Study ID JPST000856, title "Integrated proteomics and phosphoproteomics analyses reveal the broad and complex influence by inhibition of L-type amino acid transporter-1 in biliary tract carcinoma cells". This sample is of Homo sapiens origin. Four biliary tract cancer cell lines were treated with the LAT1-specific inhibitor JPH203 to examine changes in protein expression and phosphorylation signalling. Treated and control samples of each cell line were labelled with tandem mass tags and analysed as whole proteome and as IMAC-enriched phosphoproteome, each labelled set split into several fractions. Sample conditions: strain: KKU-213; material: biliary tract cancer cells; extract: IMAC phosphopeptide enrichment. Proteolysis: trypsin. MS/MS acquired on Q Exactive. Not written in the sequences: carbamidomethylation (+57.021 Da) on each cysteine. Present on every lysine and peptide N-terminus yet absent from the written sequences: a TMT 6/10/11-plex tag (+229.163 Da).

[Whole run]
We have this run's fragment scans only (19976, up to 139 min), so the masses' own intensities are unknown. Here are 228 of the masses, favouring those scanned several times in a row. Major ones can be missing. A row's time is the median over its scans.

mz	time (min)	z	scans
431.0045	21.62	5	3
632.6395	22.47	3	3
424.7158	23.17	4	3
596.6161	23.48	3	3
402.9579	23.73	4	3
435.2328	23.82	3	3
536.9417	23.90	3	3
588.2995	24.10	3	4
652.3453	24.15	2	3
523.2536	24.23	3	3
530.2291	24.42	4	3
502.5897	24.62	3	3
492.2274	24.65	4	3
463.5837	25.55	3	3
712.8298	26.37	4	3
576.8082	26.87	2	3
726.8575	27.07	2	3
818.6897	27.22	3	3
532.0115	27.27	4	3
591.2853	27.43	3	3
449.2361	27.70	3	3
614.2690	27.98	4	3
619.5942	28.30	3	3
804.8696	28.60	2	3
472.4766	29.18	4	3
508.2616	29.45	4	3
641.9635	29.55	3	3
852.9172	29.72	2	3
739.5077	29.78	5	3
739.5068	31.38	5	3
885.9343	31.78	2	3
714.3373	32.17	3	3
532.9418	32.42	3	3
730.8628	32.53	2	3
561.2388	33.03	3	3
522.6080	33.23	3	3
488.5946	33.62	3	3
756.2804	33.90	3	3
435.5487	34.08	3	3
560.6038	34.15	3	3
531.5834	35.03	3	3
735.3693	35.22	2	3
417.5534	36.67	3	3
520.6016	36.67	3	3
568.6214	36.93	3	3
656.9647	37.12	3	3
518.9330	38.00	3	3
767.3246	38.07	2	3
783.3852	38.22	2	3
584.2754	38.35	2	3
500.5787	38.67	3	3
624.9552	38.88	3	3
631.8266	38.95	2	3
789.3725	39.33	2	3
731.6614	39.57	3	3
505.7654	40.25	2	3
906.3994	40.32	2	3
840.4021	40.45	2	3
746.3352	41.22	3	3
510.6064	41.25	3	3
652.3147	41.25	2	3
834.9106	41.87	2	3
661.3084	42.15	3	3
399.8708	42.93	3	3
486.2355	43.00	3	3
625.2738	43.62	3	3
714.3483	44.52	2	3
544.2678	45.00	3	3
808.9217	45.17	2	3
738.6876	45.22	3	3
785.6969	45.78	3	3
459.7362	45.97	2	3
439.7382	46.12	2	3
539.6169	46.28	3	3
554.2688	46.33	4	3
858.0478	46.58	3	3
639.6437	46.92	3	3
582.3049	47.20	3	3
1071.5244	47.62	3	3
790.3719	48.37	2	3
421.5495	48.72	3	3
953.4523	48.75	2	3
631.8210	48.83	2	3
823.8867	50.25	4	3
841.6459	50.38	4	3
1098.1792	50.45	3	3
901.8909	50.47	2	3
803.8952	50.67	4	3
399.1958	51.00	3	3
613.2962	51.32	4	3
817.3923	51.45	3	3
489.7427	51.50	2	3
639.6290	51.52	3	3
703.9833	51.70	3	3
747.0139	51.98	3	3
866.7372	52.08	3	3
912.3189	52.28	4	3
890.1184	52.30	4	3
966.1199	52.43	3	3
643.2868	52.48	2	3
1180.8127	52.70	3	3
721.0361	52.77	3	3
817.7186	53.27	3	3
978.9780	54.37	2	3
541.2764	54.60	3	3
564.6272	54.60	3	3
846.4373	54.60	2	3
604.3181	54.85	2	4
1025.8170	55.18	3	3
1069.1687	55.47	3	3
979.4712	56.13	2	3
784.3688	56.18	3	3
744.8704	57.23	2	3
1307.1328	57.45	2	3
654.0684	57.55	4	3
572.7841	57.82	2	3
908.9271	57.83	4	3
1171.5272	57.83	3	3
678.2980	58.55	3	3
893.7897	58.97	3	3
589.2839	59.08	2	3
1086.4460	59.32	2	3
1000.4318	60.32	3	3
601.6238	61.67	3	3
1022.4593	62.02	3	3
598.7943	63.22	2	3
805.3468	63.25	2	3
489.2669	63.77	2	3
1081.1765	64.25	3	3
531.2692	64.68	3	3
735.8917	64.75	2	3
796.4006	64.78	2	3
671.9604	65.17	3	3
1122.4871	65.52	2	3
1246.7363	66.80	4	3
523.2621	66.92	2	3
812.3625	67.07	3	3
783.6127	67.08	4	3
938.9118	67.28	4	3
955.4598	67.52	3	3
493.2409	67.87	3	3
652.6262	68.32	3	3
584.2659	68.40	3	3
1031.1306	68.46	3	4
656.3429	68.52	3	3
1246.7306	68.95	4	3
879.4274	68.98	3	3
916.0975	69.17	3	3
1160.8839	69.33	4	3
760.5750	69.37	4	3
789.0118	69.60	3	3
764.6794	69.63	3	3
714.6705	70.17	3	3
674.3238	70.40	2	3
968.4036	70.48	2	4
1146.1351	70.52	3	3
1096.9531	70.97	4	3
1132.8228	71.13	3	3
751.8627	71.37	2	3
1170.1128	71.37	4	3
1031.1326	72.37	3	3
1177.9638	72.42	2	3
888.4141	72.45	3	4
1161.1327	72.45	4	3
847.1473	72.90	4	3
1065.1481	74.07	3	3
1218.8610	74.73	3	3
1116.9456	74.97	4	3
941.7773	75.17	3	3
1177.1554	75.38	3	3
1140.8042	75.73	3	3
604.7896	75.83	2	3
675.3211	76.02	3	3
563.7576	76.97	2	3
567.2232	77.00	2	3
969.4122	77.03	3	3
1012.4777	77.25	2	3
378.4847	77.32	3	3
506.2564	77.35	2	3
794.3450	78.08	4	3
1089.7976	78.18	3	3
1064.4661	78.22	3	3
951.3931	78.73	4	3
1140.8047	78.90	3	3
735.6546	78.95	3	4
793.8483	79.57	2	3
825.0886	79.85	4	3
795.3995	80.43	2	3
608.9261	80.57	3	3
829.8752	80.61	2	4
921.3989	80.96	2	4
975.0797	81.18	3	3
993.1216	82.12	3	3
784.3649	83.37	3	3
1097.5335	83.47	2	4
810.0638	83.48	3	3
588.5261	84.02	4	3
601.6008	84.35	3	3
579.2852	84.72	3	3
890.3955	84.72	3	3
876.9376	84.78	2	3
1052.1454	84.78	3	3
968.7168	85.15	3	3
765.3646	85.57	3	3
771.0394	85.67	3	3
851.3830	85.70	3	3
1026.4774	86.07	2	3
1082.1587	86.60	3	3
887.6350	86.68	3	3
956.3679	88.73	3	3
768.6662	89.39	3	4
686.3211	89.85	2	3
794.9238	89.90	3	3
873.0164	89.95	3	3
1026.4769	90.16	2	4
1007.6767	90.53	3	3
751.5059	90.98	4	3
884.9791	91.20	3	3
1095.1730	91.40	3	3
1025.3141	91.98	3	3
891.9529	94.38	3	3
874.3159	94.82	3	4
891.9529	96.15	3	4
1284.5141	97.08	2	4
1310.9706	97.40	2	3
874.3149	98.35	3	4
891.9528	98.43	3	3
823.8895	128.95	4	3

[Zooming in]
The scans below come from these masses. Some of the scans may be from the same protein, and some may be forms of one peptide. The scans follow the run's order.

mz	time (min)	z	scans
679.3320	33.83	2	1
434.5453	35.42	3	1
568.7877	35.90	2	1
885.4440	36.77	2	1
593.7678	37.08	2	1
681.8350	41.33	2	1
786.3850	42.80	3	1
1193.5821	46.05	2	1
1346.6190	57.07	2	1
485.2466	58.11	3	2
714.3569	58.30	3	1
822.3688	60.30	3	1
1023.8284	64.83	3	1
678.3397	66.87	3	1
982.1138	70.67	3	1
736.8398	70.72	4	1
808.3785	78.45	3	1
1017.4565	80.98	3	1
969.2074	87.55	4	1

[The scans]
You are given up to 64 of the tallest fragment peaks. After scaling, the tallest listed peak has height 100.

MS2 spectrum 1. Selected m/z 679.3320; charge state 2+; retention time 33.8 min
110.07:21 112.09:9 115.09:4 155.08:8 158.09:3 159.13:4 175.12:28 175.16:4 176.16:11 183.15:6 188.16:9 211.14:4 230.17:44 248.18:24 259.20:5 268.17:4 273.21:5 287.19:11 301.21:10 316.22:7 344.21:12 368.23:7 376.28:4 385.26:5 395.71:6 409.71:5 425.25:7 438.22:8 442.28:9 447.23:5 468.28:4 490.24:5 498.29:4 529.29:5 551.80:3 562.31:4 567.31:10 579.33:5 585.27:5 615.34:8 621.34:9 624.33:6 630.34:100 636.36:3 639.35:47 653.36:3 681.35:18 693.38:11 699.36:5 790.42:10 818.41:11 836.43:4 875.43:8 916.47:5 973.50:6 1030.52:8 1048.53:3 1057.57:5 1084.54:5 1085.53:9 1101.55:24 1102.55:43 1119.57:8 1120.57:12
Best hit: GGPGS(ph)GGHGPLR
How sure: 99%
Labelled peaks:
110.07 → imm(H)
112.09 → imm(R-NH3)
155.08 → internal GP
158.09 → y1-NH3
175.12 → y1
183.15 → internal PL-CO
211.14 → internal PL
230.17 → whole tag
259.20 → a1
268.17 → internal GPL
287.19 → b1
316.22 → a2
344.21 → b2
368.23 → y3-NH3
385.26 → y3
409.71 → b8-H3PO4(2+)
425.25 → y4-NH3
438.22 → b9-H3PO4(2+)
442.28 → y4
498.29 → b4
562.31 → y5-NH3
567.31 → b5-H3PO4
579.33 → y5
624.33 → b6-H3PO4
630.34 → parent-H3PO4(2+)
636.36 → y6
681.35 → b7-H3PO4
693.38 → y7
818.41 → b8-H3PO4
875.43 → b9-H3PO4
916.47 → y10-H3PO4
973.50 → y11-H3PO4

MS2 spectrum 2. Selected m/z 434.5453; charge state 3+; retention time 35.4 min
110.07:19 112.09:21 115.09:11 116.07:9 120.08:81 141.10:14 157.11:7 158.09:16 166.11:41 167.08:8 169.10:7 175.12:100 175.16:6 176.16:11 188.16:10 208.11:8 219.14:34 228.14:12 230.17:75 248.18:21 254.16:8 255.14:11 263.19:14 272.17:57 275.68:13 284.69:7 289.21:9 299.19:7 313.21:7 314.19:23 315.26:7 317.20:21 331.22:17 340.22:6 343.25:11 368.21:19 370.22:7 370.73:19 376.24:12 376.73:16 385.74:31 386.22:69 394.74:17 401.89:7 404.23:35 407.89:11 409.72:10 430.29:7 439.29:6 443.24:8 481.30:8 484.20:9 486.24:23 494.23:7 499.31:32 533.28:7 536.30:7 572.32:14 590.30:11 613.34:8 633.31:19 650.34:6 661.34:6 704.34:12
Best hit: SS(ph)PAFGDRR
How sure: 95%
Labelled peaks:
112.09 → imm(R-NH3)
120.08 → imm(F)
157.11 → y1-H2O
158.09 → y1-NH3
166.11 → y2(2+)
175.12 → y1
230.17 → whole tag
289.21 → a1
313.21 → y2-H2O
314.19 → y2-NH3
317.20 → b1
331.22 → y2
386.22 → b2-H3PO4
401.89 → parent-H3PO4(3+)
409.72 → y7(2+)
484.20 → b2
486.24 → y4-NH3
633.31 → y5-NH3
650.34 → y5
704.34 → y6-NH3

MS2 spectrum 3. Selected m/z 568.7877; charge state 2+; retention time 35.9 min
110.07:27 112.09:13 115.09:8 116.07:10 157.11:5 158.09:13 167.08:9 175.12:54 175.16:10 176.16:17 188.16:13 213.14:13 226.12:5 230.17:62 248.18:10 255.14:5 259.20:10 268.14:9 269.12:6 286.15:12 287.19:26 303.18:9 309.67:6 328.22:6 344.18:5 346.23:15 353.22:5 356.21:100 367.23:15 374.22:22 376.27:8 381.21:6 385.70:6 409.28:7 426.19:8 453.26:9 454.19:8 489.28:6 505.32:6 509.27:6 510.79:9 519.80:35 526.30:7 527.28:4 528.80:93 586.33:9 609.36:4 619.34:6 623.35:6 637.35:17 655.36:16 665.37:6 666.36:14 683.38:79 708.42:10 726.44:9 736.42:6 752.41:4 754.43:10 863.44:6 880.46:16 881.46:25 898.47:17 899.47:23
Best hit: GS(ph)PPSVQR
How sure: 99%
Labelled peaks:
112.09 → imm(R-NH3)
157.11 → y1-H2O
158.09 → y1-NH3
175.12 → y1
230.17 → whole tag
259.20 → a1
286.15 → y2-NH3
287.19 → b1
303.18 → y2
356.21 → b2-H3PO4
381.21 → internal PPSV
426.19 → a2
453.26 → b3-H3PO4
454.19 → b2
489.28 → y4
509.27 → internal PPSVQ
519.80 → parent-H3PO4(2+)
586.33 → y5
637.35 → b5-H3PO4
665.37 → y6-H2O
666.36 → y6-NH3
683.38 → y6
736.42 → b6-H3PO4
752.41 → y7-H3PO4

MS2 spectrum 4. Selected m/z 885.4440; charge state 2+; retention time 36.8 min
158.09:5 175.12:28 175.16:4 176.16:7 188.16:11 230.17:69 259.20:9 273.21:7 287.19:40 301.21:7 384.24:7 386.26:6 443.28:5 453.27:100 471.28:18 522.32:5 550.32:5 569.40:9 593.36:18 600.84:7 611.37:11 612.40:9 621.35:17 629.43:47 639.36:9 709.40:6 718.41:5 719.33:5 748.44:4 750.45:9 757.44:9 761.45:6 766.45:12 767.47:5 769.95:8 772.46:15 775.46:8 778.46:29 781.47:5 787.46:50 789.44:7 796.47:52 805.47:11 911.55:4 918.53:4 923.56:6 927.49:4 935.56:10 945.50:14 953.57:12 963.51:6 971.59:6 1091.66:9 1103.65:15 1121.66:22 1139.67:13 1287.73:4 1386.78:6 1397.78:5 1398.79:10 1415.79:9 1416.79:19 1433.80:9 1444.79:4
Best hit: GPS(ph)PAPASS(ph)PKR
How sure: 90%
Not ruled out: GPS(ph)PAPAS(ph)SPKR, probability 10%
Labelled peaks for the leading candidate:
158.09 → y1-NH3
175.12 → y1
230.17 → whole tag
259.20 → a1
287.19 → b1
384.24 → b2
453.27 → b3-H3PO4
550.32 → b4-H3PO4
612.40 → y3-NH3
621.35 → b5-H3PO4
629.43 → y3
718.41 → b6-H3PO4
719.33 → b5
789.44 → b7-H3PO4
953.57 → y7-H3PO4
1121.66 → y9-H3PO4

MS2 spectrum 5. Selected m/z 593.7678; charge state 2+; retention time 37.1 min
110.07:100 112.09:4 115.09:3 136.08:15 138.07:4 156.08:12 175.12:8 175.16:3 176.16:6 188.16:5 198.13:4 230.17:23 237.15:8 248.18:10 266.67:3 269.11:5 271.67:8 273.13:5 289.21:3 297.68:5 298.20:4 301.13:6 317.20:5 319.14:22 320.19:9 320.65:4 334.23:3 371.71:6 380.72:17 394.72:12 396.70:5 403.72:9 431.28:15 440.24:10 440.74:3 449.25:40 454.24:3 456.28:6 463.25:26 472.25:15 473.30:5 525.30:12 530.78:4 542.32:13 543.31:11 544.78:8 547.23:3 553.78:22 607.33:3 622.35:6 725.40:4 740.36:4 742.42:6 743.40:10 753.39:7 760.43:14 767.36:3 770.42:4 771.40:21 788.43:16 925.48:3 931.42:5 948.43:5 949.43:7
Best hit: SRS(ph)PMHY
How sure: 85%
Labelled peaks:
110.07 → imm(H)
112.09 → imm(R-NH3)
136.08 → imm(Y)
230.17 → whole tag
289.21 → a1
301.13 → y2-H2O
317.20 → b1
319.14 → y2
320.19 → b4-H3PO4(2+)
454.24 → b6-H3PO4(2+)
456.28 → b2-NH3
473.30 → b2
542.32 → b3-H3PO4
544.78 → parent-H3PO4(2+)
547.23 → y4
770.42 → b5-H3PO4

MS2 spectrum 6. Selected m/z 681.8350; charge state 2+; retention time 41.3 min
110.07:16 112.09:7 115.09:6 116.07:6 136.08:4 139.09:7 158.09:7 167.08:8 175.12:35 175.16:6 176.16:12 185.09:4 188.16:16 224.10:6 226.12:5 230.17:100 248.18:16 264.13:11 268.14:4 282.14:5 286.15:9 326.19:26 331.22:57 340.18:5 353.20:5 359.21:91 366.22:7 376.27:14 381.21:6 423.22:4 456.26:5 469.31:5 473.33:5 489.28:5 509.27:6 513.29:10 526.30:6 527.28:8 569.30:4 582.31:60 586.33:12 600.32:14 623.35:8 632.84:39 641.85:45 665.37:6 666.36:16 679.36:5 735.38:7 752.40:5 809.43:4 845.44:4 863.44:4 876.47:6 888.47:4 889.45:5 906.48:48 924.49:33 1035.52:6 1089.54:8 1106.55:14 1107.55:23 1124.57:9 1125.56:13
Relative to scan 3, the neutral mass is about 226.09 Da heavier. The peaks in common include scan 3's y1, y4 and y5. Moved by the same mass: that scan's b1 to 513.29 (b3 here).
Best hit: EPGS(ph)PPSVQR
How sure: 99%
Labelled peaks:
112.09 → imm(R-NH3)
158.09 → y1-NH3
167.08 → internal PS-H2O
175.12 → y1
185.09 → internal PS
230.17 → whole tag
264.13 → internal PPS-H2O
282.14 → internal PPS
286.15 → y2-NH3
331.22 → a1
359.21 → b1
381.21 → internal PPSV
456.26 → b2
489.28 → y4
509.27 → internal PPSVQ
513.29 → b3
569.30 → y5-NH3
582.31 → b4-H3PO4
586.33 → y5
632.84 → parent-H3PO4(2+)
665.37 → y6-H2O
666.36 → y6-NH3
679.36 → b5-H3PO4
752.40 → y7-H3PO4
809.43 → y8-H3PO4
863.44 → b7-H3PO4
906.48 → y9-H3PO4

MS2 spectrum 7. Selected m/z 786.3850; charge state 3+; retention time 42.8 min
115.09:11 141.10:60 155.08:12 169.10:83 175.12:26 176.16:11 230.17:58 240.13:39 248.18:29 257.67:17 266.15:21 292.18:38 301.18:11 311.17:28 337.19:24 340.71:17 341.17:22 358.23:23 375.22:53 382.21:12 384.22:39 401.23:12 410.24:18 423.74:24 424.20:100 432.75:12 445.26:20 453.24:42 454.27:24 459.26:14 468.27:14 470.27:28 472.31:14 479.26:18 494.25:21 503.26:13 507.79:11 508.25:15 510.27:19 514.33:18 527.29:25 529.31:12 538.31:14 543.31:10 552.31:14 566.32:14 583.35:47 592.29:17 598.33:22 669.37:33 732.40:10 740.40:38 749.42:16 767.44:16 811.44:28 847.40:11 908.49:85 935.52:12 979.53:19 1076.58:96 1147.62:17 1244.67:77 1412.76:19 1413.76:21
Best hit: QRS(ph)PS(ph)PAPAPAPAAAAGPPTR
How sure: 99%
Labelled peaks:
141.10 → internal PA-CO
155.08 → internal GP
169.10 → internal PA
175.12 → y1
230.17 → whole tag
240.13 → internal APA
257.67 → b2(2+)
266.15 → internal PAP
292.18 → b3-H3PO4(2+)
311.17 → internal APAA
337.19 → internal PAPA
340.71 → b4-H3PO4(2+)
341.17 → b3(2+)
358.23 → b1
382.21 → internal PAAAA
424.20 → b5-H3PO4(2+)
453.24 → y4-NH3
470.27 → y4
479.26 → internal PAPAAA
508.25 → b7-H3PO4(2+)
510.27 → y5-NH3
514.33 → b2
527.29 → y5
583.35 → b3-H3PO4
592.29 → b9-H3PO4(2+)
598.33 → y6
669.37 → y7
740.40 → y8
811.44 → y9
847.40 → b5-H3PO4
908.49 → y10
979.53 → y11
1076.58 → y12
1147.62 → y13
1244.67 → y14
1412.76 → y16
1413.76 → y16+i

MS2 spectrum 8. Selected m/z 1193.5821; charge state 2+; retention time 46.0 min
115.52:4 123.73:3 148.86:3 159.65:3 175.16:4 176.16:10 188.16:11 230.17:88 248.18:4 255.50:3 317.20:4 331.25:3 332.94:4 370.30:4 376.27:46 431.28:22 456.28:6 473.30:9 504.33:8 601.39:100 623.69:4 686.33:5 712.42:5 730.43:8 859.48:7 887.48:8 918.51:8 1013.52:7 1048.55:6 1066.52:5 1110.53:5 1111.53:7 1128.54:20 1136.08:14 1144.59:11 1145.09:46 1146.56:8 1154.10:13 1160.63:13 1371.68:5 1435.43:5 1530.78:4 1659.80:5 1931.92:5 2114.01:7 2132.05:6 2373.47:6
Best hit: SRPTSEGS(ph)DIESTEPQK
How sure: 95%
Labelled peaks:
230.17 → whole tag
317.20 → b1
376.27 → y1
456.28 → b2-NH3
473.30 → b2
504.33 → y2
601.39 → y3
712.42 → y4-H2O
730.43 → y4
859.48 → a6
887.48 → b6
918.51 → y6
1013.52 → b8-H3PO4
1128.54 → b9-H3PO4
1144.59 → parent-H3PO4(2+)
1160.63 → y8

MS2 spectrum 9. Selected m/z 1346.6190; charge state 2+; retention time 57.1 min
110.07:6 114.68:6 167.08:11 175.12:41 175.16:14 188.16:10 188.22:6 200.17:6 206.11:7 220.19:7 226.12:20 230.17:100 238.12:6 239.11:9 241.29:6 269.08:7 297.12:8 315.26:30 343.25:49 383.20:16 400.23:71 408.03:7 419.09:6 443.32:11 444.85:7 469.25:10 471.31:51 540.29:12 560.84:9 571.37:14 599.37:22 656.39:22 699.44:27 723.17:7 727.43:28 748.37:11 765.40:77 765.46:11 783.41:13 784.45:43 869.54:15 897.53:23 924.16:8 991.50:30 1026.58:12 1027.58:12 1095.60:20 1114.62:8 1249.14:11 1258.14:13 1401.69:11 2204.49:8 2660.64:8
Best hit: LQQGAGLES(ph)PQGQPEPGAAS(ph)PQR
How sure: 99%
Labelled peaks:
175.12 → y1
226.12 → internal PQ
230.17 → whole tag
315.26 → a1
343.25 → b1
383.20 → y3-NH3
400.23 → y3
443.32 → a2
469.25 → y4-H3PO4
471.31 → b2
540.29 → y5-H3PO4
571.37 → a3
599.37 → b3
656.39 → b4
699.44 → a5
727.43 → b5
765.40 → y8-H3PO4
784.45 → b6
869.54 → a7
897.53 → b7
991.50 → y10-H3PO4
1026.58 → b8
1027.58 → b8+i
1095.60 → b9-H3PO4
1401.69 → y14-H3PO4

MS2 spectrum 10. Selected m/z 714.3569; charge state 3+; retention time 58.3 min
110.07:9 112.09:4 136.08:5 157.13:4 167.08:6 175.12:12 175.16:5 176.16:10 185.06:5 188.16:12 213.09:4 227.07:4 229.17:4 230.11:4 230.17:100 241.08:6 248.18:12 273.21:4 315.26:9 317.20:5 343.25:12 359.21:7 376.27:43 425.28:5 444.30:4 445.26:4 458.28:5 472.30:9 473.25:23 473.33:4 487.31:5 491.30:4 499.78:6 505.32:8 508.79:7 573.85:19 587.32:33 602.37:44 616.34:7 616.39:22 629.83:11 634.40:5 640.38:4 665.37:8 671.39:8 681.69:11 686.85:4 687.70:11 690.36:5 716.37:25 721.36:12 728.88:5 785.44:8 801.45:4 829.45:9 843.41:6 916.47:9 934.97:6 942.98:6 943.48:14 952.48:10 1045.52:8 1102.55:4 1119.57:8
Best hit: LEDQ(deam)LS(ph)EGRNSPEK
How sure: 85%
Labelled peaks:
112.09 → imm(R-NH3)
230.17 → whole tag
315.26 → a1
343.25 → b1
376.27 → y1
444.30 → a2
472.30 → b2
487.31 → y2-H2O
499.78 → y7-H2O(2+)
505.32 → y2
508.79 → y7(2+)
587.32 → b3
602.37 → y3
671.39 → y4-H2O
681.69 → parent-H3PO4(3+)
716.37 → b4
721.36 → b11-H3PO4(2+)
728.88 → y11-H3PO4(2+)
785.44 → y5-H2O
801.45 → a5
829.45 → b5

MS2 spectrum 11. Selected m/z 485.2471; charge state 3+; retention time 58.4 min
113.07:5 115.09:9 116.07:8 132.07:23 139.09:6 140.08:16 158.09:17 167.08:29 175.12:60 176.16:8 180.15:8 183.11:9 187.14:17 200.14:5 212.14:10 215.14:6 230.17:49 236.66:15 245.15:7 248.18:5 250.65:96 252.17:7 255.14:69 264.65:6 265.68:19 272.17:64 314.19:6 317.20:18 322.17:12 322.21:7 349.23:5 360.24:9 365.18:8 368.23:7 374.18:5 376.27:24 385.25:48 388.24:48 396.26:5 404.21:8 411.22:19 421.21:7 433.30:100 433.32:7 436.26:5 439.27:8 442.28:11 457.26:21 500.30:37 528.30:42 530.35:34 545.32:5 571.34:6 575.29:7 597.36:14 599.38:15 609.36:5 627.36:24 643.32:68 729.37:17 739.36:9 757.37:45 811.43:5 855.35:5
Best hit: SAS(ph)ADNLTLPR
How sure: 99%
Labelled peaks:
158.09 → y1-NH3
175.12 → y1
187.14 → internal LT-CO
215.14 → internal LT
230.17 → whole tag
255.14 → y2-NH3
272.17 → y2
317.20 → b1
360.24 → a2
368.23 → y3-NH3
385.25 → y3
388.24 → b2
457.26 → b3-H3PO4
528.30 → b4-H3PO4
599.38 → y5
643.32 → b5-H3PO4
757.37 → b6-H3PO4
811.43 → y7-NH3
855.35 → b6

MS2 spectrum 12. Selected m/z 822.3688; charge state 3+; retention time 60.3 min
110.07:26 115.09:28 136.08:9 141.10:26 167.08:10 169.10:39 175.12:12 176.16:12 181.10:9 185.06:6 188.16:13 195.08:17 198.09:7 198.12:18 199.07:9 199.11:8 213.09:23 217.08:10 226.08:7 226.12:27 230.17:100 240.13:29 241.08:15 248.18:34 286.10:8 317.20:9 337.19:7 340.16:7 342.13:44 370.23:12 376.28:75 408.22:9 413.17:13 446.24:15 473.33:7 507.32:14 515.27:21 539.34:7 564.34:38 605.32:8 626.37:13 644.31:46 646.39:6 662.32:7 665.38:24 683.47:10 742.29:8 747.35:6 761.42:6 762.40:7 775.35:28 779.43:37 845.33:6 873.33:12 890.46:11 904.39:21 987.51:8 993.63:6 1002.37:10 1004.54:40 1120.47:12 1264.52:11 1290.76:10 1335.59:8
Best hit: SES(ph)EMETDSGVPQNTGMK
How sure: 99%
Labelled peaks:
230.17 → whole tag
317.20 → b1
340.16 → internal PQN
376.28 → y1
446.24 → b2
507.32 → y2
515.27 → b3-H3PO4
564.34 → y3
644.31 → b4-H3PO4
665.38 → y4
742.29 → b4
761.42 → y5-H2O
762.40 → y5-NH3
775.35 → b5-H3PO4
779.43 → y5
845.33 → a5
873.33 → b5
890.46 → y6-NH3
904.39 → b6-H3PO4
987.51 → y7-NH3
1002.37 → b6
1004.54 → y7
1120.47 → b8-H3PO4
1264.52 → b10-H3PO4

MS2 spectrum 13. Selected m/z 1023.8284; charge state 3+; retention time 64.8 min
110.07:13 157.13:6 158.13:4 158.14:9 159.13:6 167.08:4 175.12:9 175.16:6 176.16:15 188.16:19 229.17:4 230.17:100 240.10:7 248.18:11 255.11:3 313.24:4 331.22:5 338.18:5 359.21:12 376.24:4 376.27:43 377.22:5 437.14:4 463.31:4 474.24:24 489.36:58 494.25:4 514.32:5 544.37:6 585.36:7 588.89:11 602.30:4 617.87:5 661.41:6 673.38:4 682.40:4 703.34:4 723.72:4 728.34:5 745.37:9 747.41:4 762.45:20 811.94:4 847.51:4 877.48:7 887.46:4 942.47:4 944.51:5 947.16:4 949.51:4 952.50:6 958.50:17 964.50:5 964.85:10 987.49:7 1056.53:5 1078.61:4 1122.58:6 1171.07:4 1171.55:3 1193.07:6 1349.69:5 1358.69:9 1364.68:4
Best hit: EN(deam)RDIEIS(ph)T(ph)EEEKDTGDLK
How sure: 90%
Labelled peaks:
230.17 → whole tag
331.22 → a1
359.21 → b1
376.27 → y1
474.24 → b2
489.36 → y2
494.25 → b6(2+)
617.87 → y7(2+)
661.41 → y4
673.38 → y8-H2O(2+)
682.40 → y8(2+)
728.34 → b4-NH3
745.37 → b4
762.45 → y5
877.48 → y6
987.49 → b6

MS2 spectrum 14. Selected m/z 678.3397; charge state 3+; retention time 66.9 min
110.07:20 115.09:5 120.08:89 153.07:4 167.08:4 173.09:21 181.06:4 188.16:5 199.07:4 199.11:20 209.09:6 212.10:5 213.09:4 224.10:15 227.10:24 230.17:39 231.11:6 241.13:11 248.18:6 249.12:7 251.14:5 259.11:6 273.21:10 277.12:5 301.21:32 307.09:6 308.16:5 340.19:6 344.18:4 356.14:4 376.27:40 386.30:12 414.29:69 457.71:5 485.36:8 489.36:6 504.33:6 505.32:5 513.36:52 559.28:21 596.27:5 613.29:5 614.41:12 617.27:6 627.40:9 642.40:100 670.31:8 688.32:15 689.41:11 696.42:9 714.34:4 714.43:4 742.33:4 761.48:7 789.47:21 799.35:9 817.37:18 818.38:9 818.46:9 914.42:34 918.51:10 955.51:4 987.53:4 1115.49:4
Best hit: ALVEFESNPEETREPG
How sure: 99%
Labelled peaks:
120.08 → imm(F)
173.09 → y2
199.11 → internal PE-CO
209.09 → internal PE-H2O
212.10 → internal NP
227.10 → internal PE
230.17 → whole tag
249.12 → internal EF-CO
259.11 → internal EF-H2O
273.21 → a1
277.12 → internal EF
301.21 → b1
356.14 → internal PEE
386.30 → a2
414.29 → b2
457.71 → y8(2+)
485.36 → a3
513.36 → b3
559.28 → y5
613.29 → internal PEETR
614.41 → a4
642.40 → b4
670.31 → y6-H2O
688.32 → y6
742.33 → internal PEETRE
761.48 → a5
789.47 → b5
799.35 → y7-H2O
817.37 → y7
914.42 → y8
918.51 → b6
987.53 → b7-H2O
1115.49 → y10

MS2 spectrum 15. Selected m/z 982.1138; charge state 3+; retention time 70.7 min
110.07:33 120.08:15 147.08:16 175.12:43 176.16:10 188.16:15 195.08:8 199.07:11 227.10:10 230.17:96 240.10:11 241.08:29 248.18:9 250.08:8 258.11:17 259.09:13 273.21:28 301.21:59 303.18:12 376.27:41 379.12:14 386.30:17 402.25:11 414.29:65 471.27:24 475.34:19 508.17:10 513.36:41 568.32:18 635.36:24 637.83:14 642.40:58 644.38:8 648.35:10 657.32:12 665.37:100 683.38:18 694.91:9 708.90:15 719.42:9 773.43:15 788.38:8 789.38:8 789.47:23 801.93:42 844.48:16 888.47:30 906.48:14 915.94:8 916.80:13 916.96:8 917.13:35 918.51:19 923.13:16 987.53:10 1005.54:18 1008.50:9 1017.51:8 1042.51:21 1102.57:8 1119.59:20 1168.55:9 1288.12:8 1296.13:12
Compared with scan 14, this peptide measures about 911.32 Da heavier. The peaks in common include scan 14's b1, b2, b3, b4, b5 and b6.
Best hit: ALVEFESNPEET(ph)REPGSPPS(ph)VQR
How sure: 65%
Not ruled out: ALVEFESNPEETREPGS(ph)PPS(ph)VQR, probability 30%
Labelled peaks for the leading candidate:
120.08 → imm(F)
175.12 → y1
227.10 → internal PE
230.17 → whole tag
241.08 → internal EE-H2O
259.09 → internal EE
273.21 → a1
301.21 → b1
303.18 → y2
386.30 → a2
402.25 → y3
414.29 → b2
471.27 → y4-H3PO4
513.36 → b3
568.32 → y5-H3PO4
642.40 → b4
665.37 → y6-H3PO4
789.47 → b5
906.48 → y9-H3PO4
918.51 → b6
987.53 → b7-H2O
1005.54 → b7
1042.51 → b17-H3PO4(2+)
1119.59 → b8

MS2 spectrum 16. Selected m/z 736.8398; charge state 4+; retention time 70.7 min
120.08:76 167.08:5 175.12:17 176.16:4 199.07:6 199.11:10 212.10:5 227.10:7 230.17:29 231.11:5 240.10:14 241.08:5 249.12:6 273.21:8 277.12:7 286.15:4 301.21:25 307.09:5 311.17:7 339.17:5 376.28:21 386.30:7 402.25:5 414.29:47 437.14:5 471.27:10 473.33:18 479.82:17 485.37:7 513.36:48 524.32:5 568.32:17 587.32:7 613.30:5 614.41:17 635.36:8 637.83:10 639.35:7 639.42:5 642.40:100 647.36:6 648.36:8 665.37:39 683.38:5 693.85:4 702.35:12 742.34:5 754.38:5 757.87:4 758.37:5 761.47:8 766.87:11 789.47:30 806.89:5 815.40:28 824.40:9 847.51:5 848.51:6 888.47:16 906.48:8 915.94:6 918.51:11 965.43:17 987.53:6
Compared with scan 14, this peptide measures about 911.33 Da heavier. Recurring here: scan 14's b1, b2, b3, b4, b5 and b6.
Best hit: ALVEFES(ph)NPEETREPGSPPS(ph)VQR
How sure: 65%
Not ruled out: ALVEFESNPEETREPGS(ph)PPS(ph)VQR, probability 15%; ALVEFESNPEET(ph)REPGSPPS(ph)VQR, probability 15%
Labelled peaks for the leading candidate:
120.08 → imm(F)
175.12 → y1
199.11 → internal PE-CO
212.10 → internal NP
227.10 → internal PE
230.17 → whole tag
249.12 → internal EF-CO
273.21 → a1
277.12 → internal EF
286.15 → y2-NH3
301.21 → b1
339.17 → internal PGSP
386.30 → a2
402.25 → y3
414.29 → b2
471.27 → y4-H3PO4
485.37 → a3
513.36 → b3
568.32 → y5-H3PO4
613.30 → internal PEETR
614.41 → a4
642.40 → b4
665.37 → y6-H3PO4
742.34 → internal PEETRE
761.47 → a5
789.47 → b5
824.40 → y15-H3PO4(2+)
906.48 → y9-H3PO4
918.51 → b6
987.53 → b7-H3PO4

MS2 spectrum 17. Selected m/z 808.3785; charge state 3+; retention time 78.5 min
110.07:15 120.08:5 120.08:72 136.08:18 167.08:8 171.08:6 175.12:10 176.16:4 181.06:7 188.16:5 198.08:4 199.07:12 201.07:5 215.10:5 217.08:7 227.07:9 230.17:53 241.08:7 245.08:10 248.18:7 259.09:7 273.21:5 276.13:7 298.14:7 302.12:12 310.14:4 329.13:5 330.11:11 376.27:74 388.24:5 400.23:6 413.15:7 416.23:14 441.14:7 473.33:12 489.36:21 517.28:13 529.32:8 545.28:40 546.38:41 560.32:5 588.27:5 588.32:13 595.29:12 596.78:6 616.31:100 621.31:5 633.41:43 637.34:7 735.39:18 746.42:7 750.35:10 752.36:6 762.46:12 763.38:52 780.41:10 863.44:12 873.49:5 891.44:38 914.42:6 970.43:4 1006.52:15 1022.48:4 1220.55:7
Best hit: GEEAFQMS(ph)EVDEESGLK
How sure: 99%
Labelled peaks:
120.08 → imm(F)
199.07 → internal ES-H2O
215.10 → internal VD
217.08 → internal ES
227.07 → internal DE-H2O
230.17 → whole tag
241.08 → internal EE-H2O
245.08 → internal DE
259.09 → internal EE
276.13 → internal FQ
376.27 → y1
388.24 → a2
416.23 → b2
489.36 → y2
517.28 → a3
545.28 → b3
546.38 → y3
588.32 → a4
616.31 → b4
633.41 → y4
735.39 → a5
762.46 → y5
763.38 → b5
863.44 → a6
873.49 → y6-H2O
891.44 → b6
1006.52 → y7
1022.48 → b7
1220.55 → b9-H3PO4

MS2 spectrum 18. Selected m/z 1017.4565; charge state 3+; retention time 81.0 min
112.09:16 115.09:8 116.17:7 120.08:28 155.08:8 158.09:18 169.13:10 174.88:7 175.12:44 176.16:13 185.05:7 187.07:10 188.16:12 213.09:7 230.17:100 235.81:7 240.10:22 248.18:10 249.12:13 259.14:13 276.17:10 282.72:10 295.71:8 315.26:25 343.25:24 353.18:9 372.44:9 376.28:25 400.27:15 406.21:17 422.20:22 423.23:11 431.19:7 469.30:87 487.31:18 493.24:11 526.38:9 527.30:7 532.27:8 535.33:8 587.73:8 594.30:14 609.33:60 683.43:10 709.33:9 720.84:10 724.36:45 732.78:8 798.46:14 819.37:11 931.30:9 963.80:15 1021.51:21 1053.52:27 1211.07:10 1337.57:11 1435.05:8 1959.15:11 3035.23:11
Best hit: LGSPVDNLEDM(ox)DRDDLT(ph)DDSVFTR
How sure: 50%
Not ruled out: LGS(ph)PVDNLEDM(ox)DRDDLTDDSVFTR, probability 35%
Labelled peaks for the leading candidate:
112.09 → imm(R-NH3)
120.08 → imm(F)
158.09 → y1-NH3
175.12 → y1
230.17 → whole tag
249.12 → internal FT
259.14 → y2-NH3
276.17 → y2
315.26 → a1
343.25 → b1
400.27 → b2
406.21 → y3-NH3
423.23 → y3
469.30 → b3-H2O
487.31 → b3
609.33 → y5
683.43 → b5
724.36 → y6
798.46 → b6

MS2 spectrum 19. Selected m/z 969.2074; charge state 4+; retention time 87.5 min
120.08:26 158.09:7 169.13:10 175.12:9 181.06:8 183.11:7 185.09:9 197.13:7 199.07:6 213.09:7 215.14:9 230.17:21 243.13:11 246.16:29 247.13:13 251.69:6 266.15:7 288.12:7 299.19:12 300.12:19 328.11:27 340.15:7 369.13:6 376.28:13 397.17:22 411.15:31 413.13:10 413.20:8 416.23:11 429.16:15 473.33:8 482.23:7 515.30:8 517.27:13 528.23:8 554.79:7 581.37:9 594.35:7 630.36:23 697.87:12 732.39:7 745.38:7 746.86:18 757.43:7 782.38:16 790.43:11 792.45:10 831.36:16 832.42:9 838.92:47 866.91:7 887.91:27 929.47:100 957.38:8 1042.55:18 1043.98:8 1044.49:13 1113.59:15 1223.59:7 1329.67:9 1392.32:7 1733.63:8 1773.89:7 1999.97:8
Best hit: S(ph)PGKAEAES(ph)DALPDDTVIESEALPSDIAAEAR selected as M+1
How sure: 99%
Labelled peaks:
158.09 → y1-NH3
175.12 → y1
185.09 → internal PS
213.09 → internal PD
215.14 → internal IE-CO
230.17 → whole tag
243.13 → internal IE
246.16 → y2
288.12 → internal SEA
300.12 → internal PSD
328.11 → internal PDD
397.17 → b1
413.20 → internal LPSD
429.16 → internal PDDT
517.27 → y5
528.23 → internal PDDTV
554.79 → b6(2+)
630.36 → y6
745.38 → y7
746.86 → b10-H3PO4(2+)
782.38 → b11-H3PO4(2+)
831.36 → b11(2+)
832.42 → y8
838.92 → b12-H3PO4(2+)
887.91 → b12(2+)
929.47 → y9
1042.55 → y10
1113.59 → y11
1223.59 → b19-H3PO4(2+)
1329.67 → y13
1773.89 → b13-H3PO4

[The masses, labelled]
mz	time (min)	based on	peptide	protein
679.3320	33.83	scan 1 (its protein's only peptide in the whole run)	GGPGS(ph)GGHGPLR	ZNF687 (rests on one peptide)
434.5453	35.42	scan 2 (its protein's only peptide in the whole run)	SS(ph)PAFGDRR	ALAD (rests on one peptide)
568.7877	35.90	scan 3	GS(ph)PPSVQR	CCDC86
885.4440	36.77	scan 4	GPS(ph)PAPASS(ph)PKR (site uncertain)	SCAF1
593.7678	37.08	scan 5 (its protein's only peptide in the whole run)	SRS(ph)PMHY	ZNF638 (rests on one peptide)
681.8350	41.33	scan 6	EPGS(ph)PPSVQR	CCDC86
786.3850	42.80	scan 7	QRS(ph)PS(ph)PAPAPAPAAAAGPPTR	SCAF1
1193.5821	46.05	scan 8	SRPTSEGS(ph)DIESTEPQK	LARP7
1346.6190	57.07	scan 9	LQQGAGLES(ph)PQGQPEPGAAS(ph)PQR	CCDC86
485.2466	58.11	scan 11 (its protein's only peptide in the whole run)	SAS(ph)ADNLTLPR	CCNY (rests on one peptide)
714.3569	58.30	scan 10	LEDQ(deam)LS(ph)EGRNSPEK	ZNF318
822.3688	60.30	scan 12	SES(ph)EMETDSGVPQNTGMK	LARP7
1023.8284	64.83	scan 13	EN(deam)RDIEIS(ph)T(ph)EEEKDTGDLK	LARP7
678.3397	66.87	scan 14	ALVEFESNPEETREPG	CCDC86
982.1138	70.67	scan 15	ALVEFESNPEET(ph)REPGSPPS(ph)VQR (site uncertain)	CCDC86
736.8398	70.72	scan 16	ALVEFES(ph)NPEETREPGSPPS(ph)VQR (site uncertain)	CCDC86
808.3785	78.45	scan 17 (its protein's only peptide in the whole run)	GEEAFQMS(ph)EVDEESGLK	ZNF638 (rests on one peptide)
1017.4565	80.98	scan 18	LGSPVDNLEDM(ox)DRDDLT(ph)DDSVFTR (site uncertain)	ZNF318
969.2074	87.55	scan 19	S(ph)PGKAEAES(ph)DALPDDTVIESEALPSDIAAEAR selected as M+1	DDX24

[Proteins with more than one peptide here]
- Scans 3, 6, 9, 14, 15 and 16: 5 peptides of Coiled-coil domain-containing protein 86 (CCDC86, Q9H6F5). These scans cover residues 31-53 and 72-94 of its 360 residues.
- Scans 4 and 7: 2 peptides of Splicing factor, arginine/serine-rich 19 (SCAF1, Q9H7N4). These scans cover residues 496-516 and 717-728 of its 1312 residues.
- Scans 5 and 17: 2 peptides of Zinc finger protein 638 (ZNF638, Q14966). These scans cover residues 508-514 and 1875-1891 of its 1978 residues.
- Scans 8, 12 and 13: 3 peptides of La-related protein 7 (LARP7, Q4G0J3). These scans cover residues 254-270, 330-348 and 411-428 of its 582 residues.
- Scans 10 and 18: 2 peptides of Zinc finger protein 318 (ZNF318, Q5VUA4). These scans cover residues 171-194 and 1233-1246 of its 2279 residues.